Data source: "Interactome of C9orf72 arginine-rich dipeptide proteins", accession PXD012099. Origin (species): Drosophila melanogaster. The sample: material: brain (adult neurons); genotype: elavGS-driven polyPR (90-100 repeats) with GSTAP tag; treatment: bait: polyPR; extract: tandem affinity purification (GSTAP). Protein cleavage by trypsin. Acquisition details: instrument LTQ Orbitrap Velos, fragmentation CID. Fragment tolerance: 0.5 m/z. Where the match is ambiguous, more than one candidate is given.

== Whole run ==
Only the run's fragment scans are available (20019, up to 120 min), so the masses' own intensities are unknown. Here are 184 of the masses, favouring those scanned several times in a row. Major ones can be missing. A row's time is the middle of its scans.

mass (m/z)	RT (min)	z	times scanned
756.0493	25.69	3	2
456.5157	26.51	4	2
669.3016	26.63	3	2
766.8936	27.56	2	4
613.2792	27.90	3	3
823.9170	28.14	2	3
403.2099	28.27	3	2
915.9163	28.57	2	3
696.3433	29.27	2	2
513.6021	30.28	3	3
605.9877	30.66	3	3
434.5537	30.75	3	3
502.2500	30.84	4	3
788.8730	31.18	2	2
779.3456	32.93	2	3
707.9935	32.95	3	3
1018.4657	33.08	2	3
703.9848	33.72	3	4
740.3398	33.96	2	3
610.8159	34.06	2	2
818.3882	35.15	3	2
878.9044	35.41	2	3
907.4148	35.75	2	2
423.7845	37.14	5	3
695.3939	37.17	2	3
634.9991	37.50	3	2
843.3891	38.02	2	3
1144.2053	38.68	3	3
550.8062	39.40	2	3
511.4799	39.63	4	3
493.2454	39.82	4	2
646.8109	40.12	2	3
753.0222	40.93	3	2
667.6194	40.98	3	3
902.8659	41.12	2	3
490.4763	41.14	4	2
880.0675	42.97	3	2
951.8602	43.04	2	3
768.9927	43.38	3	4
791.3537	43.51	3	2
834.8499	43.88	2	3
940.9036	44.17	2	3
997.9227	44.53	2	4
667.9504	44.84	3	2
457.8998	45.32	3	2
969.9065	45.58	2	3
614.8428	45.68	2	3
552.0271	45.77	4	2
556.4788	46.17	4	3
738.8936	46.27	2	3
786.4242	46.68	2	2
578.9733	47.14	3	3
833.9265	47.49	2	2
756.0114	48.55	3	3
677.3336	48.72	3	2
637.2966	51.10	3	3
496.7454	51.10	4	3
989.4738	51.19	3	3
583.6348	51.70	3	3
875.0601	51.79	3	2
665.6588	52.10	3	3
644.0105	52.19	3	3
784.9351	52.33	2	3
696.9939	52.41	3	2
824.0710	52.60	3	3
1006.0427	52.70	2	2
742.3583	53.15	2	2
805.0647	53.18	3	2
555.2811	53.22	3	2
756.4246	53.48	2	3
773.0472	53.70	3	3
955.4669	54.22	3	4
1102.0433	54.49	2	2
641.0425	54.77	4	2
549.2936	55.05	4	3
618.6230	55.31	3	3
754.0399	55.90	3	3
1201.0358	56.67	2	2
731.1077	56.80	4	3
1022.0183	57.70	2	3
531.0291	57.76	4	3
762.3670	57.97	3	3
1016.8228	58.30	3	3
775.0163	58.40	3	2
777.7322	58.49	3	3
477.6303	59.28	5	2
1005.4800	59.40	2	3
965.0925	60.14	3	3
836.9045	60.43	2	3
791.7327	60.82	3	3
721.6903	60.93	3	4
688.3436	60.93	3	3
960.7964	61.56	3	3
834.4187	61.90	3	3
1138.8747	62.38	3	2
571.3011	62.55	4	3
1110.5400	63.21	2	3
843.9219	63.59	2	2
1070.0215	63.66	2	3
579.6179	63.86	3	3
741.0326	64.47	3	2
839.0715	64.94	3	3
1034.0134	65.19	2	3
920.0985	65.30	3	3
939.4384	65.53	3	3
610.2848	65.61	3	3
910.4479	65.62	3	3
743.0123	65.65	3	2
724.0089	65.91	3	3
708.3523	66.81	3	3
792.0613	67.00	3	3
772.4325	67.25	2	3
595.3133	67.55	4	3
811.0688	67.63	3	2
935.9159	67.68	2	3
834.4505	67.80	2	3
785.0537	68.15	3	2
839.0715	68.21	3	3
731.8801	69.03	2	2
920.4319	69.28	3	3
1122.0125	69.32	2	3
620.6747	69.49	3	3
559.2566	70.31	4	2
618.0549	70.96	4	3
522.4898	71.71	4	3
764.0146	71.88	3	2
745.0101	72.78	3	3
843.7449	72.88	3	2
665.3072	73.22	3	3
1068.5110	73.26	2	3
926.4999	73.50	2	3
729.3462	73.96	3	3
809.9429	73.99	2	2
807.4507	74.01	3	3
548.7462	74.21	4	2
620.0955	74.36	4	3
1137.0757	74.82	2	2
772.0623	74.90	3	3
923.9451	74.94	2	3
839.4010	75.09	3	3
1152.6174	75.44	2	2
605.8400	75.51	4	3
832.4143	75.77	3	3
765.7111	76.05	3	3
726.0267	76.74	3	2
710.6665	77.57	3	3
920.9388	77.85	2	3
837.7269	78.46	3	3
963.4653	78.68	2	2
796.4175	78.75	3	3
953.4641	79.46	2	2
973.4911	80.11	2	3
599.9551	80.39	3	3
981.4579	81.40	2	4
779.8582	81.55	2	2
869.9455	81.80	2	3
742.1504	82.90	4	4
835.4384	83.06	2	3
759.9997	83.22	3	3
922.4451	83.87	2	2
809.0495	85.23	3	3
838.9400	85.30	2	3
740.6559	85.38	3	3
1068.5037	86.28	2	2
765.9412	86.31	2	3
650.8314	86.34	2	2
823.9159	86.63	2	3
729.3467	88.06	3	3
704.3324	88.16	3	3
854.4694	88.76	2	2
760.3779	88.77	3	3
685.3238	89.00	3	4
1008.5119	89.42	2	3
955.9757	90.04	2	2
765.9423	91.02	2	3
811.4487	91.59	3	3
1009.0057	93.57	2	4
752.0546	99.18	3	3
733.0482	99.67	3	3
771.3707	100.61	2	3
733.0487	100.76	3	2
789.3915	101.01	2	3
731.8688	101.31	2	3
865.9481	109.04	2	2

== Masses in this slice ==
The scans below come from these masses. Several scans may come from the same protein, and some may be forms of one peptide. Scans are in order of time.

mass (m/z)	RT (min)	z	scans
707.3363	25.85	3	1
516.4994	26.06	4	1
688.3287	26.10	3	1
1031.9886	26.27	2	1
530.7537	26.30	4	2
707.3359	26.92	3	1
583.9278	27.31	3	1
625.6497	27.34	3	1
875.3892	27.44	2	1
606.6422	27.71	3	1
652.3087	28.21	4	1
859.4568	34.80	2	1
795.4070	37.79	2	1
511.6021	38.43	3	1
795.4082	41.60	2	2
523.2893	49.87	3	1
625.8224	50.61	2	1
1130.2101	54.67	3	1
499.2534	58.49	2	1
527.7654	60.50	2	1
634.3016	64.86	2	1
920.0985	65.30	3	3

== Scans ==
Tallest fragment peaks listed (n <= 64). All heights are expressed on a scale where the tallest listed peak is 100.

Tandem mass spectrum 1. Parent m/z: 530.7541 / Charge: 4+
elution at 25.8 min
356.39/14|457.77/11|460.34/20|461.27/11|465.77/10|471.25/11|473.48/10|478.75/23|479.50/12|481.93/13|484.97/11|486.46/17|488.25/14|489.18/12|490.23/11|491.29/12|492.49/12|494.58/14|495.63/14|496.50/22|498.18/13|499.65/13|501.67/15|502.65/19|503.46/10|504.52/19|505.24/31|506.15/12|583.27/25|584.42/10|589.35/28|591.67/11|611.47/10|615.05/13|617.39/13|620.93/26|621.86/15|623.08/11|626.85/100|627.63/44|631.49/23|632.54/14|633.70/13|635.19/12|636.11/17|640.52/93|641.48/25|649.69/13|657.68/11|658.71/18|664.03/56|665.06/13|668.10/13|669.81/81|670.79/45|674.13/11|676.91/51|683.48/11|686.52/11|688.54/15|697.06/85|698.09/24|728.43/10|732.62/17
Assignment: LEKD[Carbamidomethyl]NAIDKADTC[Carbamidomethyl]ENQAK
Confidence: very low, 25%
Other candidates: LE[Carbamidomethyl]KDNAIDKADTC[Carbamidomethyl]ENQAK, very low, 25%; [Carbamidomethyl]-LEKDNAIDKADTC[Carbamidomethyl]ENQAK, very low, 20%; LEK[Carbamidomethyl]DNAIDKADTC[Carbamidomethyl]ENQAK, very low, 5%
Localization is not certain.
Fragment annotation (best match): 460.34 [y4] | 589.35 [y5] | 640.52 [y11^2] | 697.06 [y12^2] | 732.62 [y13^2] | 669.81 [y17^3] | 728.43 [b6] | 686.52 [b12^2] | 626.85 [y16^3 or b11-H2O^2]

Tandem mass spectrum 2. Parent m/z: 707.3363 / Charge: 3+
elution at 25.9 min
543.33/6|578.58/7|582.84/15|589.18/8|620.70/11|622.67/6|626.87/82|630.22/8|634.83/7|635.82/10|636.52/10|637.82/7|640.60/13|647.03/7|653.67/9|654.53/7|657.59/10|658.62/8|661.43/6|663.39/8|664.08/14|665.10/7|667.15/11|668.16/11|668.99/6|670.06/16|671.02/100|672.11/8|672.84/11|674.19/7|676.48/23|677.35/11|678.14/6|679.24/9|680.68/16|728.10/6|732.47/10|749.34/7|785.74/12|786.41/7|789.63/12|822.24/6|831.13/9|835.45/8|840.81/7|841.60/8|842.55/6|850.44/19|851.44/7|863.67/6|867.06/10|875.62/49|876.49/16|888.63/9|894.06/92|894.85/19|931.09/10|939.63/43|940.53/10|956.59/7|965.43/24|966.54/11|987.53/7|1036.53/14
Assignment: LEKD[Carbamidomethyl]NAIDKADTC[Carbamidomethyl]ENQAK
Confidence: moderate, 75%
Fragment annotation: 589.18 [y5] | 749.34 [y6] | 850.44 [y7] | 965.43 [y8] | 1036.53 [y9] | 582.84 [y10^2] | 640.60 [y11^2] | 789.63 [y14^2] | 875.62 [y15^2] | 939.63 [y16^2] | 543.33 [b4] | 841.60 [b7] | 956.59 [b8] | 635.82 [b11^2] | 831.13 [b14^2] | 987.53 [b17^2] | 626.87 [y16^3 or b11-H2O^2] | 851.44 [y7 isotope] | 966.54 [y8 isotope]

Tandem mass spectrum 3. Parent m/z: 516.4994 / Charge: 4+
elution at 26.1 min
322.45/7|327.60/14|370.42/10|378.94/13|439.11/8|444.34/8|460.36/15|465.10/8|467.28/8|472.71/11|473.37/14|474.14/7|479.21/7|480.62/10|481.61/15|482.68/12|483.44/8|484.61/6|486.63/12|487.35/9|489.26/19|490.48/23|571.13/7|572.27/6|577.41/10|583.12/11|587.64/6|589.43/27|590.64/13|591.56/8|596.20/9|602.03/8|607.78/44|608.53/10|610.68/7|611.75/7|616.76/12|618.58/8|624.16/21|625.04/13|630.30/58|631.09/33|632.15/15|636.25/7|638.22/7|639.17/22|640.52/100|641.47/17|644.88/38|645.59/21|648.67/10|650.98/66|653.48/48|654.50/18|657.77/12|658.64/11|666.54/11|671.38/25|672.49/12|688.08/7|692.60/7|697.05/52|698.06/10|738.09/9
Assignment: LEKDNAIDKADTC[Carbamidomethyl]ENQAK
Confidence: very high, 99%
Fragment annotation: 460.36 [y4] | 589.43 [y5] | 583.12 [y10^2] | 640.52 [y11^2] | 697.05 [y12^2] | 650.98 [y17^3] | 671.38 [b6] | 738.09 [b13^2] | 653.48 [b6-H2O] | 607.78 [b11^2 or y16^3] | 654.50 [b6-H2O isotope] | 672.49 [b6 isotope]

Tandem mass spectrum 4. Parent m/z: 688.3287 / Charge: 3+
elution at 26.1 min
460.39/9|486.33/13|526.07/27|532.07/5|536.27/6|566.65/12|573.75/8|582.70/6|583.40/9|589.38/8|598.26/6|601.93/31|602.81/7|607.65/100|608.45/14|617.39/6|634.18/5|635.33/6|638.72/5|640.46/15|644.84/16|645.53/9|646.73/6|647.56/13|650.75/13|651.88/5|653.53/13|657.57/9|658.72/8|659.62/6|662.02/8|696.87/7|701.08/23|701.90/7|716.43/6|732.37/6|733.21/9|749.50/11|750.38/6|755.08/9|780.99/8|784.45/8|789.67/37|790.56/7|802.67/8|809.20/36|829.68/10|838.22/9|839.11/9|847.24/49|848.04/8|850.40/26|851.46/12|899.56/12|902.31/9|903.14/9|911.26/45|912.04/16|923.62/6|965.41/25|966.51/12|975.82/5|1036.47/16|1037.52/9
The same neutral mass as scan 3, in a different charge state and at about the same time. The peaks in common include that scan's y4, y5, y11^2 and y12^2.
Assignment: LEKDNAIDKADTC[Carbamidomethyl]ENQAK
Confidence: very high, 99%
Fragment annotation: 460.39 [y4] | 589.38 [y5] | 749.50 [y6] | 850.40 [y7] | 965.41 [y8] | 1036.47 [y9] | 640.46 [y11^2] | 696.87 [y12^2] | 789.67 [y14^2] | 847.24 [y15^2] | 911.26 [y16^2] | 486.33 [b4] | 784.45 [b7] | 899.56 [b8] | 802.67 [b14^2] | 923.62 [b16^2] | 607.65 [b11^2 or y16^3] | 750.38 [y6 isotope] | 851.46 [y7 isotope] | 966.51 [y8 isotope] | 1037.52 [y9 isotope]

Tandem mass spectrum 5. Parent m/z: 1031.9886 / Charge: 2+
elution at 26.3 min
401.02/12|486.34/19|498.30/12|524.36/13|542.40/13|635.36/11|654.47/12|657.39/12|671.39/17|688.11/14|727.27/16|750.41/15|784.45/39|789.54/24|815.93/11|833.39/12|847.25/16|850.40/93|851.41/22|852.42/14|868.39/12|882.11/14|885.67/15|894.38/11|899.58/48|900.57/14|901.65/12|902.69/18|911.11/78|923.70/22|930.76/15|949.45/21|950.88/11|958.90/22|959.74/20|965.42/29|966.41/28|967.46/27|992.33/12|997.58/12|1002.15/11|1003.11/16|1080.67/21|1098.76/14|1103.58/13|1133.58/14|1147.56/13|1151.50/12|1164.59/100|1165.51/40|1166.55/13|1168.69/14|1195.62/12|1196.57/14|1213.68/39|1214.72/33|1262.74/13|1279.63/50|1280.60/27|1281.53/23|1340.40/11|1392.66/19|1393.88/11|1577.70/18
The same neutral mass as scan 4, in a different charge state and at about the same time. The peaks in common include scan 4's b4, b7, b8, y7, y8, y14^2 and y16^2.
Assignment: LEKDNAIDKADTC[Carbamidomethyl]ENQAK
Confidence: very high, 99%
Fragment annotation: 850.40 [y7] | 965.42 [y8] | 1164.59 [y10] | 1279.63 [y11] | 1392.66 [y12] | 1577.70 [y14] | 789.54 [y14^2] | 911.11 [y16^2] | 486.34 [b4] | 671.39 [b6] | 784.45 [b7] | 899.58 [b8] | 1098.76 [b10] | 1213.68 [b11] | 833.39 [y7-NH3] | 1147.56 [y10-NH3] | 1080.67 [b10-H2O] | 1195.62 [b11-H2O] | 1196.57 [b11-NH3] | 851.41 [y7 isotope] | 900.57 [b8 isotope] | 1165.51 [y10 isotope] | 1214.72 [b11 isotope] | 1280.60 [y11 isotope]

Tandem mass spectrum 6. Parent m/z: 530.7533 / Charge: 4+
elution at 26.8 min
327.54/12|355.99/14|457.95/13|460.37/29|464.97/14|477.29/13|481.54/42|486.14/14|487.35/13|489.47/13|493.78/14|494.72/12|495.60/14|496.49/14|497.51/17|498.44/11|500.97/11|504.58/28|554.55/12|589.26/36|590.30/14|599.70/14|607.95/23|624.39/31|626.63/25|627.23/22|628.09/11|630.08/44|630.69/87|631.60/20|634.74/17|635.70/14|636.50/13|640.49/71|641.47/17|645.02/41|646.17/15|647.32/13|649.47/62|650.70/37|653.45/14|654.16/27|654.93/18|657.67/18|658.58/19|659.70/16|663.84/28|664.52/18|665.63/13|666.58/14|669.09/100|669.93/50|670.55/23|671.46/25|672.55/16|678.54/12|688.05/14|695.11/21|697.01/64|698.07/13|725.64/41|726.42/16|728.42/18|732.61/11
Assignment: LEKD[Carbamidomethyl]NAIDKADTC[Carbamidomethyl]ENQAK
Confidence: very low, 15%
Other candidates: LE[Carbamidomethyl]KDNAIDKADTC[Carbamidomethyl]ENQAK, very low, 15%; [Carbamidomethyl]-LEKDNAIDKADTC[Carbamidomethyl]ENQAK, very low, 10%; LEKDNAID[Carbamidomethyl]KADTC[Carbamidomethyl]ENQAK, very low, 10%
Localization is not certain.
Fragment annotation (best match): 460.37 [y4] | 589.26 [y5] | 640.49 [y11^2] | 697.01 [y12^2] | 732.61 [y13^2] | 728.42 [b6] | 590.30 [y5 isotope]

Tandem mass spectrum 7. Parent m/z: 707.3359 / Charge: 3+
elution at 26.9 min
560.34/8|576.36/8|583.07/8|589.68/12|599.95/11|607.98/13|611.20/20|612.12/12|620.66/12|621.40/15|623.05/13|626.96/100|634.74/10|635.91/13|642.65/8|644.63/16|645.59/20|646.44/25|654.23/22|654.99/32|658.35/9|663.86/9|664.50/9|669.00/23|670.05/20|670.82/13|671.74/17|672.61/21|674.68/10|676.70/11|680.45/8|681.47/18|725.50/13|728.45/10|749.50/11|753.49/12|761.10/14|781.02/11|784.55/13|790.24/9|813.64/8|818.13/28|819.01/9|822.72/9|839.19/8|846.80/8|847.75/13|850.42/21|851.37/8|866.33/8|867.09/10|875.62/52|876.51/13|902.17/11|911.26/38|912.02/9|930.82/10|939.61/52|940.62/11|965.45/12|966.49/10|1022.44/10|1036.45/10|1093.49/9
Assignment: LEKDNAIDKAD[Carbamidomethyl]TC[Carbamidomethyl]ENQAK
Confidence: low, 50%
Other candidates: LEKDNAID[Carbamidomethyl]KADTC[Carbamidomethyl]ENQAK, very low, 15%; LEKDNAIDK[Carbamidomethyl]ADTC[Carbamidomethyl]ENQAK, very low, 10%
Localization is not certain.
Fragment annotation (best match): 749.50 [y6] | 850.42 [y7] | 1022.44 [y8] | 1093.49 [y9] | 669.00 [y11^2] | 725.50 [y12^2] | 761.10 [y13^2] | 818.13 [y14^2] | 875.62 [y15^2] | 939.61 [y16^2] | 784.55 [b7] | 635.91 [b11^2] | 866.33 [y15-H2O^2] | 626.96 [y16^3 or b11-H2O^2] | 851.37 [y7 isotope]

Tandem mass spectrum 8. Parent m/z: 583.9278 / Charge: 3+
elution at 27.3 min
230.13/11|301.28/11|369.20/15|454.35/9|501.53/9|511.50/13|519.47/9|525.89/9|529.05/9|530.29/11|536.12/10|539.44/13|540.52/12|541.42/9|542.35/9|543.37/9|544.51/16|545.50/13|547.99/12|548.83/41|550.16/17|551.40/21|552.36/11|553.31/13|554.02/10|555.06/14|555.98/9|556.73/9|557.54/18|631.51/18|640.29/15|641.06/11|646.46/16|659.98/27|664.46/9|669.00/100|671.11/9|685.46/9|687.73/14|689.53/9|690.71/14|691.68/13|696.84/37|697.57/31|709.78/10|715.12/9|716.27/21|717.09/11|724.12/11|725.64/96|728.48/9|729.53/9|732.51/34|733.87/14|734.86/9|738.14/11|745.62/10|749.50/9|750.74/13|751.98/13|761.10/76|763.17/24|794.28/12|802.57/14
Assignment: DNAIDKADTC[Carbamidomethyl]E[Carbamidomethyl]NQAK
Confidence: very low, 30%
Other candidates: DNAIDKAD[Carbamidomethyl]TC[Carbamidomethyl]ENQAK, very low, 10%
Localization is not certain.
Fragment annotation (best match): 646.46 [y5] | 454.35 [y7^2] | 669.00 [y11^2] | 725.64 [y12^2] | 761.10 [y13^2] | 230.13 [b2] | 728.48 [b7] | 802.57 [b14^2]

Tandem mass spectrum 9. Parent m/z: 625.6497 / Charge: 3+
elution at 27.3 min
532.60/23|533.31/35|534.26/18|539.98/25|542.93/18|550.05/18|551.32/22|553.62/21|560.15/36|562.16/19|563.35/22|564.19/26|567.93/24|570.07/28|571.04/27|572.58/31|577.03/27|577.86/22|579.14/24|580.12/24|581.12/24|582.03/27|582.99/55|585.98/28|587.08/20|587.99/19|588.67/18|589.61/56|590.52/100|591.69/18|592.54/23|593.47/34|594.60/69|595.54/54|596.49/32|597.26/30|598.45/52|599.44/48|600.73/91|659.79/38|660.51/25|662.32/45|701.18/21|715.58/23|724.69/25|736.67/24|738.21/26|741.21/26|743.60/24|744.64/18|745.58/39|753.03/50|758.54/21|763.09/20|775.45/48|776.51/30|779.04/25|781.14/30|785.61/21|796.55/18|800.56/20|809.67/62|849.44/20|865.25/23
Assignment: EQLE[Carbamidomethyl]KANTELEEKEK
Confidence: low, 55%
Other candidates: [Carbamidomethyl]-EQLEKANTELEEKEK, very low, 10%; E[Carbamidomethyl]QLEKANTELEEKEK, very low, 5%
Localization is not certain.
Fragment annotation (best match): 533.31 [y4] | 662.32 [y5] | 775.45 [y6] | 560.15 [y9^2] | 659.79 [y11^2] | 753.03 [y12^2] | 809.67 [y13^2] | 800.56 [b13^2 or y13-H2O^2] | 776.51 [y6 isotope]

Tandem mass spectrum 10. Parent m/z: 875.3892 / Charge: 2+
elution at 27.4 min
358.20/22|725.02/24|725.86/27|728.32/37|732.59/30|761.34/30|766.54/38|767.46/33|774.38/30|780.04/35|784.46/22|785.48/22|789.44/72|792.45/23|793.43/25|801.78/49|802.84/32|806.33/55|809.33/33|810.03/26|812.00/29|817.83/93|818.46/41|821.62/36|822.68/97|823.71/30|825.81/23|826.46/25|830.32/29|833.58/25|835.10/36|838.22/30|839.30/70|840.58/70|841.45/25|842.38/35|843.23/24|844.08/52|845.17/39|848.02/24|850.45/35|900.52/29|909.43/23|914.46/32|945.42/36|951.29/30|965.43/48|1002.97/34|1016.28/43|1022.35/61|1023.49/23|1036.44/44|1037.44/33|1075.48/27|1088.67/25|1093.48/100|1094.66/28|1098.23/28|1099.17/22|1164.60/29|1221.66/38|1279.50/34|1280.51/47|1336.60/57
Assignment: D[Carbamidomethyl]NAIDKADTC[Carbamidomethyl]ENQAK
Confidence: very low, 20%
Other candidates: DNAID[Carbamidomethyl]KADTC[Carbamidomethyl]ENQAK, very low, 15%; DNAIDKAD[Carbamidomethyl]TC[Carbamidomethyl]ENQAK, very low, 15%; DNAIDKADTC[Carbamidomethyl]E[Carbamidomethyl]NQAK, very low, 10%
Localization is not certain.
Fragment annotation (best match): 850.45 [y7] | 965.43 [y8] | 1036.44 [y9] | 1164.60 [y10] | 1279.50 [y11] | 732.59 [y13^2] | 789.44 [y14^2] | 358.20 [b3] | 900.52 [b8] | 1037.44 [y9 isotope]

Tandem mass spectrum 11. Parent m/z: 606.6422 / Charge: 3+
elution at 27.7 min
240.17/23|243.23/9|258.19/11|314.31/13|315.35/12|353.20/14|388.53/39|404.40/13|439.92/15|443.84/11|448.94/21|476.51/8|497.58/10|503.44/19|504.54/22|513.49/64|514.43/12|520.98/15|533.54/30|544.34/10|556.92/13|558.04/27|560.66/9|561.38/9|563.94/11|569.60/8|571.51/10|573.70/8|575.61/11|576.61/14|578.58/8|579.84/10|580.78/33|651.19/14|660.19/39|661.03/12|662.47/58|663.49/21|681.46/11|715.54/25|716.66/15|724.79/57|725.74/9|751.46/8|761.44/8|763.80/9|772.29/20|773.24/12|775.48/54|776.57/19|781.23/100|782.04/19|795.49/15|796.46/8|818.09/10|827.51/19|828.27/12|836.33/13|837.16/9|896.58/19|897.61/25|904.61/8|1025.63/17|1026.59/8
Assignment: EQLEKANTELEEKEK
Confidence: very high, 99%
Fragment annotation: 404.40 [y3] | 533.54 [y4] | 662.47 [y5] | 775.48 [y6] | 388.53 [y6^2] | 904.61 [y7] | 503.44 [y8^2] | 560.66 [y9^2] | 660.19 [y11^2] | 724.79 [y12^2] | 781.23 [y13^2] | 258.19 [b2] | 240.17 [b2-H2O] | 353.20 [b3-H2O] | 681.46 [b6-H2O] | 513.49 [b9-H2O^2] | 772.29 [b13^2 or y13-H2O^2] | 663.49 [y5 isotope] | 776.57 [y6 isotope]

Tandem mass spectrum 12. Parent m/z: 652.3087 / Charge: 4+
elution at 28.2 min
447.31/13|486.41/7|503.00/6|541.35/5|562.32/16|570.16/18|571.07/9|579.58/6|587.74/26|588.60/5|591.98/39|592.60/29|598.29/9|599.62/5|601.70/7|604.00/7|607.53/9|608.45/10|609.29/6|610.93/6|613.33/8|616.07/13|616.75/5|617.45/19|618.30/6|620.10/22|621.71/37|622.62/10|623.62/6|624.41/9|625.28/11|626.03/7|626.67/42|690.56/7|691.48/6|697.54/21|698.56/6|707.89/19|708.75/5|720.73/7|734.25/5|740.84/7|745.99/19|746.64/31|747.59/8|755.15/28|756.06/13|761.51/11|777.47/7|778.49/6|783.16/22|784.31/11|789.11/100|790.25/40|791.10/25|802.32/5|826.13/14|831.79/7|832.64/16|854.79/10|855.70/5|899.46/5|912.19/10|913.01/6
Compared with scan 4, the neutral mass is about 543.24 Da heavier. Shared peaks include that scan's b4 and b8. Moved by the same mass, divided by the ion's charge: scan 4's y11^2 to 912.19 (y16^2 here).
Assignment: LEKDNAIDKADTC[Carbamidomethyl]ENQAKDANSR
Confidence: very high, 99%
Fragment annotation: 447.31 [y4] | 562.32 [y5] | 690.56 [y6] | 761.51 [y7] | 697.54 [y12^2] | 755.15 [y13^2] | 854.79 [y15^2] | 912.19 [y16^2] | 789.11 [y21^3] | 486.41 [b4] | 899.46 [b8] | 607.53 [b11^2]

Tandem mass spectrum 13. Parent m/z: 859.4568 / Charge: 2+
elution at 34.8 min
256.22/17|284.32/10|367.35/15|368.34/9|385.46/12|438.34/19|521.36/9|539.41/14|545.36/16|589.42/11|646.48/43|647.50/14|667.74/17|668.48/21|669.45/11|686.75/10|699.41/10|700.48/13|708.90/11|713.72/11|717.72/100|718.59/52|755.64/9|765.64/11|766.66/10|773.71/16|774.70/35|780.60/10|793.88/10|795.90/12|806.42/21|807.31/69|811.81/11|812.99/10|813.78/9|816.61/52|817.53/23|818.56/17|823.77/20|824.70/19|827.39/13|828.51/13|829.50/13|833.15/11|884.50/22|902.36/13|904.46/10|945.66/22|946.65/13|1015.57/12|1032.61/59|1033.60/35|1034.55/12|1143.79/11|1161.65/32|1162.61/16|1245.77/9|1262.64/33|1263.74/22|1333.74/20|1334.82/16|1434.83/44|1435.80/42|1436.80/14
Assignment: [Carbamidomethyl]-LLTATESEVATQNRK
Confidence: high, 85%
Fragment annotation: 545.36 [y4] | 646.48 [y5] | 816.61 [y7] | 945.66 [y8] | 1032.61 [y9] | 1161.65 [y10] | 1262.64 [y11] | 1333.74 [y12] | 1434.83 [y13] | 774.70 [y14^2] | 284.32 [b2] | 385.46 [b3] | 700.48 [y6-NH3] | 1015.57 [y9-NH3] | 367.35 [b3-H2O] | 438.34 [b4-H2O] | 539.41 [b5-H2O] | 668.48 [b6-H2O] | 884.50 [b8-H2O] | 256.22 [a2] | 717.72 [y13^2 or y6] | 647.50 [y5 isotope] | 669.45 [b6-H2O isotope] | 817.53 [y7 isotope] | 946.65 [y8 isotope] | 1033.60 [y9 isotope] | 1162.61 [y10 isotope] | 1263.74 [y11 isotope] | 1334.82 [y12 isotope] | 1435.80 [y13 isotope]

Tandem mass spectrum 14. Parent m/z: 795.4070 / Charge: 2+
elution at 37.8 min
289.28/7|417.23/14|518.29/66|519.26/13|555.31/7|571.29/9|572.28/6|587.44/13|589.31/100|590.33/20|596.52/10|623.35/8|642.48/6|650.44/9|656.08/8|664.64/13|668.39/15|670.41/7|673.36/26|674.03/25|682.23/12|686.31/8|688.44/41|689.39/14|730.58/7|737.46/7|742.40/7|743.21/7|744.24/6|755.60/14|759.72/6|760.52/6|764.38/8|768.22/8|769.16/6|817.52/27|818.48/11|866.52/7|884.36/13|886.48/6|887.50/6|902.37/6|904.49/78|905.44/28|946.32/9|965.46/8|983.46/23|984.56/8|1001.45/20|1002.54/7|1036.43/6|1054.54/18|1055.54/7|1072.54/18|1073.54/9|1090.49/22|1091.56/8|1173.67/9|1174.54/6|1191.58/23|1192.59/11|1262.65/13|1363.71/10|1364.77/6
Compared with scan 13, this peptide measures about 128.10 Da lighter. Shifted by that mass: that scan's y4 to 417.23 (y3 here), y5 to 518.29 (y4 here), y7 to 688.44 (y6 here), y8 to 817.52 (y7 here), y9 to 904.49 (y8 here).
Assignment: LLTATE[Carbamidomethyl]SEVATQNR
Confidence: high, 90%
Fragment annotation: 289.28 [y2] | 417.23 [y3] | 518.29 [y4] | 589.31 [y5] | 688.44 [y6] | 817.52 [y7] | 904.49 [y8] | 1090.49 [y9] | 1191.58 [y10] | 596.52 [y10^2] | 1262.65 [y11] | 1363.71 [y12] | 686.31 [b6] | 902.37 [b8] | 1001.45 [b9] | 1072.54 [b10] | 1173.67 [b11] | 571.29 [y5-H2O] | 670.41 [y6-H2O] | 886.48 [y8-H2O] | 673.36 [y12-H2O^2] | 668.39 [b6-H2O] | 884.36 [b8-H2O] | 983.46 [b9-H2O] | 1054.54 [b10-H2O] | 519.26 [y4 isotope] | 590.33 [y5 isotope] | 689.39 [y6 isotope] | 818.48 [y7 isotope] | 905.44 [y8 isotope] | 984.56 [b9-H2O isotope] | 1002.54 [b9 isotope] | 1055.54 [b10-H2O isotope] | 1091.56 [y9 isotope] | 1192.59 [y10 isotope] | 1364.77 [y12 isotope]

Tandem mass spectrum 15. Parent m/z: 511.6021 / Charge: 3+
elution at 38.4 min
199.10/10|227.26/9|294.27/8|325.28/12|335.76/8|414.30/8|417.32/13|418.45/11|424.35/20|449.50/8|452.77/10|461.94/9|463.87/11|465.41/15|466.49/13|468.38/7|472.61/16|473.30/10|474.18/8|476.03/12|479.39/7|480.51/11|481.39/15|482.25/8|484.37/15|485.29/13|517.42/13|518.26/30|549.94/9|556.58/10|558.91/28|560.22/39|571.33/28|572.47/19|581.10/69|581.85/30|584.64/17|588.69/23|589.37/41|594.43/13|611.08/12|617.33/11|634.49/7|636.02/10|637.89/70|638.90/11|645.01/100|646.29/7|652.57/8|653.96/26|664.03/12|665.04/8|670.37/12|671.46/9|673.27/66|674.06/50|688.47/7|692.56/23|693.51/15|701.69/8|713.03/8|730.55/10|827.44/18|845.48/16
Relative to scan 14, the neutral mass is about 57.01 Da lighter. Recurring here: that scan's y3, y4, y5 and y6. Moved by the same mass: that scan's b8 to 845.48.
Assignment: LLTATESEVATQNR
Confidence: very high, 99%
Fragment annotation: 417.32 [y3] | 518.26 [y4] | 589.37 [y5] | 688.47 [y6] | 452.77 [y8^2] | 517.42 [y9^2] | 653.96 [y12^2] | 227.26 [b2] | 845.48 [b8] | 571.33 [y5-H2O] | 670.37 [y6-H2O] | 645.01 [y12-H2O^2] | 414.30 [b8-H2O^2] | 558.91 [b11^2 or y10-H2O^2]

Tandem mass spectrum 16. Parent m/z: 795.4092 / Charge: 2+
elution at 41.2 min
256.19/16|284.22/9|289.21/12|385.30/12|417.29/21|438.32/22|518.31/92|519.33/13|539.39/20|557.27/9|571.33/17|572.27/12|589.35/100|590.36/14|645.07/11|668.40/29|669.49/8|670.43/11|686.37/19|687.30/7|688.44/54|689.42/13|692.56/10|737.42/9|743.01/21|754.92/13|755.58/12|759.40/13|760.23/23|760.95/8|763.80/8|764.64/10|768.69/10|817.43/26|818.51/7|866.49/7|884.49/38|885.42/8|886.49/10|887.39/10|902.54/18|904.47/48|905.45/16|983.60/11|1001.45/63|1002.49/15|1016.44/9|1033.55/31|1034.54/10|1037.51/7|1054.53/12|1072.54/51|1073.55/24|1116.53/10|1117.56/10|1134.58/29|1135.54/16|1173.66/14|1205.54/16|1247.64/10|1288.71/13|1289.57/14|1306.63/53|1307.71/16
The same precursor as scan 14, but 3 min later. A modification may sit on another residue here, which would move the fragments between the two sites. The peaks in common include scan 14's b11, y2, y3, y4, y5, y6, y7 and y8.
Assignment: [Carbamidomethyl]-LLTATESEVATQNR
Confidence: moderate, 70%
Fragment annotation: 289.21 [y2] | 417.29 [y3] | 518.31 [y4] | 589.35 [y5] | 688.44 [y6] | 817.43 [y7] | 904.47 [y8] | 1033.55 [y9] | 1134.58 [y10] | 1205.54 [y11] | 1306.63 [y12] | 284.22 [b2] | 385.30 [b3] | 557.27 [b5] | 686.37 [b6] | 902.54 [b8] | 1001.45 [b9] | 1072.54 [b10] | 1173.66 [b11] | 571.33 [y5-H2O] | 670.43 [y6-H2O] | 886.49 [y8-H2O] | 1116.53 [y10-H2O] | 1117.56 [y10-NH3] | 438.32 [b4-H2O] | 539.39 [b5-H2O] | 668.40 [b6-H2O] | 884.49 [b8-H2O] | 983.60 [b9-H2O] | 1054.53 [b10-H2O] | 256.19 [a2] | 519.33 [y4 isotope] | 590.36 [y5 isotope] | 669.49 [b6-H2O isotope] | 687.30 [b6 isotope] | 689.42 [y6 isotope] | 818.51 [y7 isotope] | 905.45 [y8 isotope] | 1002.49 [b9 isotope] | 1034.54 [y9 isotope] | 1073.55 [b10 isotope] | 1135.54 [y10 isotope] | 1307.71 [y12 isotope]

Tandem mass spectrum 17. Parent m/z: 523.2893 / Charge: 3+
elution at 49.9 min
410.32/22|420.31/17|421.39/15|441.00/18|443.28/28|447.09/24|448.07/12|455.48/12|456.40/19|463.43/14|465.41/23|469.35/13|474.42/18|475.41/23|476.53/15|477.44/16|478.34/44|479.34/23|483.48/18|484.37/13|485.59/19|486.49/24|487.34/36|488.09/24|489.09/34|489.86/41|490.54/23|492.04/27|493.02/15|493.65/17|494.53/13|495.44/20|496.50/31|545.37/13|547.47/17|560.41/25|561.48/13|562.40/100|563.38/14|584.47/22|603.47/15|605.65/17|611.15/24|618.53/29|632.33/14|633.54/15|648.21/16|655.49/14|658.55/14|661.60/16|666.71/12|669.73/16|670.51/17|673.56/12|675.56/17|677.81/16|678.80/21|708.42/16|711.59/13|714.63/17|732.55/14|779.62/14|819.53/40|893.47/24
Assignment: FVKDFAAGGISAAVSK
Confidence: very high, 98%
Fragment annotation: 475.41 [y5] | 562.40 [y6] | 675.56 [y7] | 732.55 [y8] | 661.60 [y14^2] | 708.42 [b6] | 893.47 [b9] | 547.47 [b11^2] | 618.53 [b13^2] | 545.37 [y6-NH3] | 563.38 [y6 isotope]

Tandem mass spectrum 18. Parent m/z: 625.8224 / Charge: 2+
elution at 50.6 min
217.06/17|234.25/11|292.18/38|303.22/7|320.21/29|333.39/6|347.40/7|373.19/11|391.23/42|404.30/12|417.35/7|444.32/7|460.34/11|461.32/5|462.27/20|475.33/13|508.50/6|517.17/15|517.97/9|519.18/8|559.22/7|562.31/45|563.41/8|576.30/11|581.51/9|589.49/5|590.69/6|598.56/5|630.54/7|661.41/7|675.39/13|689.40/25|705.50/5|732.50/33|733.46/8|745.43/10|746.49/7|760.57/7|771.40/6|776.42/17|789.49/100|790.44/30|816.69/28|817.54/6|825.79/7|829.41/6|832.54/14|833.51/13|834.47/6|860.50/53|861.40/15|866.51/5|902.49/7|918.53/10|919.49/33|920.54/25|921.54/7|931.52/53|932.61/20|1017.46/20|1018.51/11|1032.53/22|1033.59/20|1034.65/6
Assignment: [Carbamidomethyl]-DFAAGGISAAVSK
Confidence: very low, 35%
Other candidates: D[Carbamidomethyl]FAAGGISAAVSK, very low, 35%
Localization is not certain.
Fragment annotation (best match): 234.25 [y2] | 333.39 [y3] | 404.30 [y4] | 475.33 [y5] | 562.31 [y6] | 675.39 [y7] | 732.50 [y8] | 789.49 [y9] | 860.50 [y10] | 931.52 [y11] | 320.21 [b2] | 391.23 [b3] | 462.27 [b4] | 576.30 [b6] | 689.40 [b7] | 776.42 [b8] | 918.53 [b10] | 1017.46 [b11] | 771.40 [y9-H2O] | 373.19 [b3-H2O] | 444.32 [b4-H2O] | 559.22 [b6-NH3] | 829.41 [b9-H2O] | 292.18 [a2] | 661.41 [a7] | 563.41 [y6 isotope] | 733.46 [y8 isotope] | 790.44 [y9 isotope] | 861.40 [y10 isotope] | 932.61 [y11 isotope] | 1018.51 [b11 isotope]

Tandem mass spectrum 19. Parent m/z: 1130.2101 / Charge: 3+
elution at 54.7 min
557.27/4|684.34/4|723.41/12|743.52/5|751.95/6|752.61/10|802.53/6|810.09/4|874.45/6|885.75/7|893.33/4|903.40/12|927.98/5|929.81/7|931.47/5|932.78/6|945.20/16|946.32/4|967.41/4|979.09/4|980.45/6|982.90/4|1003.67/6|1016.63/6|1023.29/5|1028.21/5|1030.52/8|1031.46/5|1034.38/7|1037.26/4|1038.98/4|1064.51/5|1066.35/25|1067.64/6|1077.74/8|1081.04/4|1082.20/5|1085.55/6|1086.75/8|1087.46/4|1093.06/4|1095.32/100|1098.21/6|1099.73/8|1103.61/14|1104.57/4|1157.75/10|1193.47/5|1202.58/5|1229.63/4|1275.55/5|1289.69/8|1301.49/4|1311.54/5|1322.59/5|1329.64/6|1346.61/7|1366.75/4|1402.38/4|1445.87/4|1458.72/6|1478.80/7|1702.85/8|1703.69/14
Assignment: SLNDLSLTITTGGETAPAAAAGEGGEKAESAETATP
Confidence: low, 60%
Fragment annotation: 1086.75 [y24^2] | 743.52 [b7] | 1229.63 [y13-H2O] | 752.61 [b15^2 or y16^2]

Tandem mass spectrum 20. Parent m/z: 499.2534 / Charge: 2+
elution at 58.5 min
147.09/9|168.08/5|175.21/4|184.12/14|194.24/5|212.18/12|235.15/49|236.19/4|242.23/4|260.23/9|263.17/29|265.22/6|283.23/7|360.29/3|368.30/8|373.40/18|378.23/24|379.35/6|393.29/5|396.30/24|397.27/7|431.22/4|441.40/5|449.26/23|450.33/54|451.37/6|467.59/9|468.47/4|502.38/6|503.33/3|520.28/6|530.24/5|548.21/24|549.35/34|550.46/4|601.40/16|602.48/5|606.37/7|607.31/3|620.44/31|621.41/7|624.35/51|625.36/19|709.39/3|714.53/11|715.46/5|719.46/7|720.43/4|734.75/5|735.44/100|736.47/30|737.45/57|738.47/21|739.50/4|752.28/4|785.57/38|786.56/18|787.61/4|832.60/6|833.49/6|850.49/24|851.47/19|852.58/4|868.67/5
Assignment: DFDAVGFVK
Confidence: very high, 99%
Fragment annotation: 147.09 [y1] | 393.29 [y3] | 450.33 [y4] | 549.35 [y5] | 620.44 [y6] | 735.44 [y7] | 368.30 [y7^2] | 263.17 [b2] | 378.23 [b3] | 449.26 [b4] | 548.21 [b5] | 851.47 [b8] | 431.22 [b4-H2O] | 530.24 [b5-H2O] | 235.15 [a2] | 520.28 [a5] | 379.35 [b3 isotope] | 451.37 [y4 isotope] | 550.46 [y5 isotope] | 621.41 [y6 isotope] | 736.47 [y7 isotope] | 852.58 [b8 isotope]

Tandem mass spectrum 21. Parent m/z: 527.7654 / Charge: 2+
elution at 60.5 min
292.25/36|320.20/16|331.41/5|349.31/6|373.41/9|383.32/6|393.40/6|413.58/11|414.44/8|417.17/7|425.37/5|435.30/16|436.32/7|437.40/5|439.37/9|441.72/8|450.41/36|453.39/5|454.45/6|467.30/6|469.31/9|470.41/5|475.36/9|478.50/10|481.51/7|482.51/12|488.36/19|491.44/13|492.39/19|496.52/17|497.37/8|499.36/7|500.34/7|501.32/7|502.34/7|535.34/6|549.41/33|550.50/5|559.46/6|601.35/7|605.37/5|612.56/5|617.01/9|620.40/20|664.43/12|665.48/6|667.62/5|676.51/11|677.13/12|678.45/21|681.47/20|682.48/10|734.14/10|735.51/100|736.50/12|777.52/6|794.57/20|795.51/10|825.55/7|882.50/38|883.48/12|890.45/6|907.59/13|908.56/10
Compared with scan 20, the neutral mass is about 57.02 Da heavier. Shared peaks include that scan's y3, y4, y5, y6 and y7. Shifted by that mass: that scan's b2 to 320.20, b3 to 435.30, b5 to 605.37.
Assignment: D[Carbamidomethyl]FDAVGFVK
Confidence: moderate, 75%
Other candidates: [Carbamidomethyl]-DFDAVGFVK, very low, 15%
Localization is not certain.
Fragment annotation (best match): 393.40 [y3] | 450.41 [y4] | 549.41 [y5] | 620.40 [y6] | 735.51 [y7] | 882.50 [y8] | 320.20 [b2] | 435.30 [b3] | 605.37 [b5] | 417.17 [b3-H2O] | 890.45 [b8-H2O] | 292.25 [a2] | 550.50 [y5 isotope] | 736.50 [y7 isotope] | 883.48 [y8 isotope]

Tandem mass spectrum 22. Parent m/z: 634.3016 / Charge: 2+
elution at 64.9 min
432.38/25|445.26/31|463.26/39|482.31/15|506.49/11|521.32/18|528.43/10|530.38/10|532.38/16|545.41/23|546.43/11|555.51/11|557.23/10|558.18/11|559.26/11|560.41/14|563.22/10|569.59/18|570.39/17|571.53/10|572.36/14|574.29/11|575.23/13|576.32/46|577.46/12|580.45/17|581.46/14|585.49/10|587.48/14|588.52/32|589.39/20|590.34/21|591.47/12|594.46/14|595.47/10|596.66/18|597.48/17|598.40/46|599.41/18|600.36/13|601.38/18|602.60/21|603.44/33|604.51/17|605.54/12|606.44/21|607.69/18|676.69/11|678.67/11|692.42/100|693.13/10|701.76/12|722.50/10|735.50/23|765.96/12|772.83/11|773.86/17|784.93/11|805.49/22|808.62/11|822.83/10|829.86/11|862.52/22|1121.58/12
Assignment: [Formyl]-EFTGLGNC[Carbamidomethyl]LTK
Confidence: high, 85%
Fragment annotation: 521.32 [y4] | 692.42 [y6] | 805.49 [y7] | 862.52 [y8] | 482.31 [y9^2] | 463.26 [b4] | 576.32 [b5] | 1121.58 [b10] | 445.26 [b4-H2O] | 577.46 [b5 isotope]

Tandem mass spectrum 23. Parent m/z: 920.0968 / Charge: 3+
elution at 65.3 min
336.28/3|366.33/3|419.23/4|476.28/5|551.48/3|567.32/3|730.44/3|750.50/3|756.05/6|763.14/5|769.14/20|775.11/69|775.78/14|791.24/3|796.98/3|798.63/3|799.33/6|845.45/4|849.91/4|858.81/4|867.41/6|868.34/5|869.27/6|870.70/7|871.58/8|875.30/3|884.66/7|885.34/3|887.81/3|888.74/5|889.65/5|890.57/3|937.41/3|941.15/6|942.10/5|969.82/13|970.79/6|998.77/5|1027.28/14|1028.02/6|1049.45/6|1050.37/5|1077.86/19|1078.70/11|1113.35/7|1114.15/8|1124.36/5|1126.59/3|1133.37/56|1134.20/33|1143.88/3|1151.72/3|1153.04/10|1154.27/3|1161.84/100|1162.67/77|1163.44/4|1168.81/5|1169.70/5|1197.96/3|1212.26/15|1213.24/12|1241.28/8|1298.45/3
Assignment: [Carbamidomethyl]-YDSAPATDGSGTALGWTVAWKNNYR
Confidence: very low, 25%
Other candidates: YD[Carbamidomethyl]SAPATDGSGTALGWTVAWKNNYR, very low, 20%; YDSAPATD[Carbamidomethyl]GSGTALGWTVAWKNNYR, very low, 15%
Localization is not certain.
Fragment annotation (best match): 1151.72 [y9] | 941.15 [y17^2] | 1133.37 [y21^2] | 1168.81 [y22^2] | 1212.26 [y23^2] | 336.28 [b2]

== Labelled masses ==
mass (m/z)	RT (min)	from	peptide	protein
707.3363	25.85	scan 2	LEKD[Carbamidomethyl]NAIDKADTC[Carbamidomethyl]ENQAK (uncertain)	Tm2, if the peptide is right
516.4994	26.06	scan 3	LEKDNAIDKADTC[Carbamidomethyl]ENQAK	Tm2
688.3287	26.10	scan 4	LEKDNAIDKADTC[Carbamidomethyl]ENQAK	Tm2
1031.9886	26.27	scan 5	LEKDNAIDKADTC[Carbamidomethyl]ENQAK	Tm2
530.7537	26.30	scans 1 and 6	LEKD[Carbamidomethyl]NAIDKADTC[Carbamidomethyl]ENQAK (only a guess)	Tm2, if the peptide is right
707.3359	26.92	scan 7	LEKDNAIDKAD[Carbamidomethyl]TC[Carbamidomethyl]ENQAK (only a guess)	Tm2, if the peptide is right
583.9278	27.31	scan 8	DNAIDKADTC[Carbamidomethyl]E[Carbamidomethyl]NQAK (only a guess)	Tm2, if the peptide is right
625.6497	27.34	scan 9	EQLE[Carbamidomethyl]KANTELEEKEK (uncertain)	Tm2, if the peptide is right
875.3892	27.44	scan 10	D[Carbamidomethyl]NAIDKADTC[Carbamidomethyl]ENQAK (only a guess)	Tm2, if the peptide is right
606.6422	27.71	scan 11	EQLEKANTELEEKEK	Tm2
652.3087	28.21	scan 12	LEKDNAIDKADTC[Carbamidomethyl]ENQAKDANSR	Tm2
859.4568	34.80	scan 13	[Carbamidomethyl]-LLTATESEVATQNRK	Tm2
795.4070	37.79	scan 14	LLTATE[Carbamidomethyl]SEVATQNR	Tm2
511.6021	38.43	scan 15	LLTATESEVATQNR	Tm2
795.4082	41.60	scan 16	[Carbamidomethyl]-LLTATESEVATQNR (uncertain)	Tm2, if the peptide is right
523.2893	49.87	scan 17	FVKDFAAGGISAAVSK	sesB
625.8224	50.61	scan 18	[Carbamidomethyl]-DFAAGGISAAVSK (only a guess)	sesB, if the peptide is right
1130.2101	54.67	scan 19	SLNDLSLTITTGGETAPAAAAGEGGEKAESAETATP (uncertain)	lost, if the peptide is right
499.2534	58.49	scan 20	DFDAVGFVK	sesB
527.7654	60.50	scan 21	D[Carbamidomethyl]FDAVGFVK (site uncertain)	sesB
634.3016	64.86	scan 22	[Formyl]-EFTGLGNC[Carbamidomethyl]LTK	sesB
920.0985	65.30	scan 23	[Carbamidomethyl]-YDSAPATDGSGTALGWTVAWKNNYR (only a guess)	Streptavidin (P22629) of Streptomyces avidinii, a contaminant, if the peptide is right

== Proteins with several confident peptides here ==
- Scans 3, 4, 5, 11, 12, 13, 14 and 15: 5 peptides of Tropomyosin-2 (Tm2, P09491). These scans cover residues 13-35 and 62-91 of its 284 residues. Scans 1, 2, 6, 7, 8, 9, 10 and 16 may belong here too.
- Scans 17, 20, 21 and 22: 3 peptides of ADP,ATP carrier protein (sesB, Q26365). These scans cover residues 17-38 and 167-177 of its 312 residues. Scan 18 may belong here too.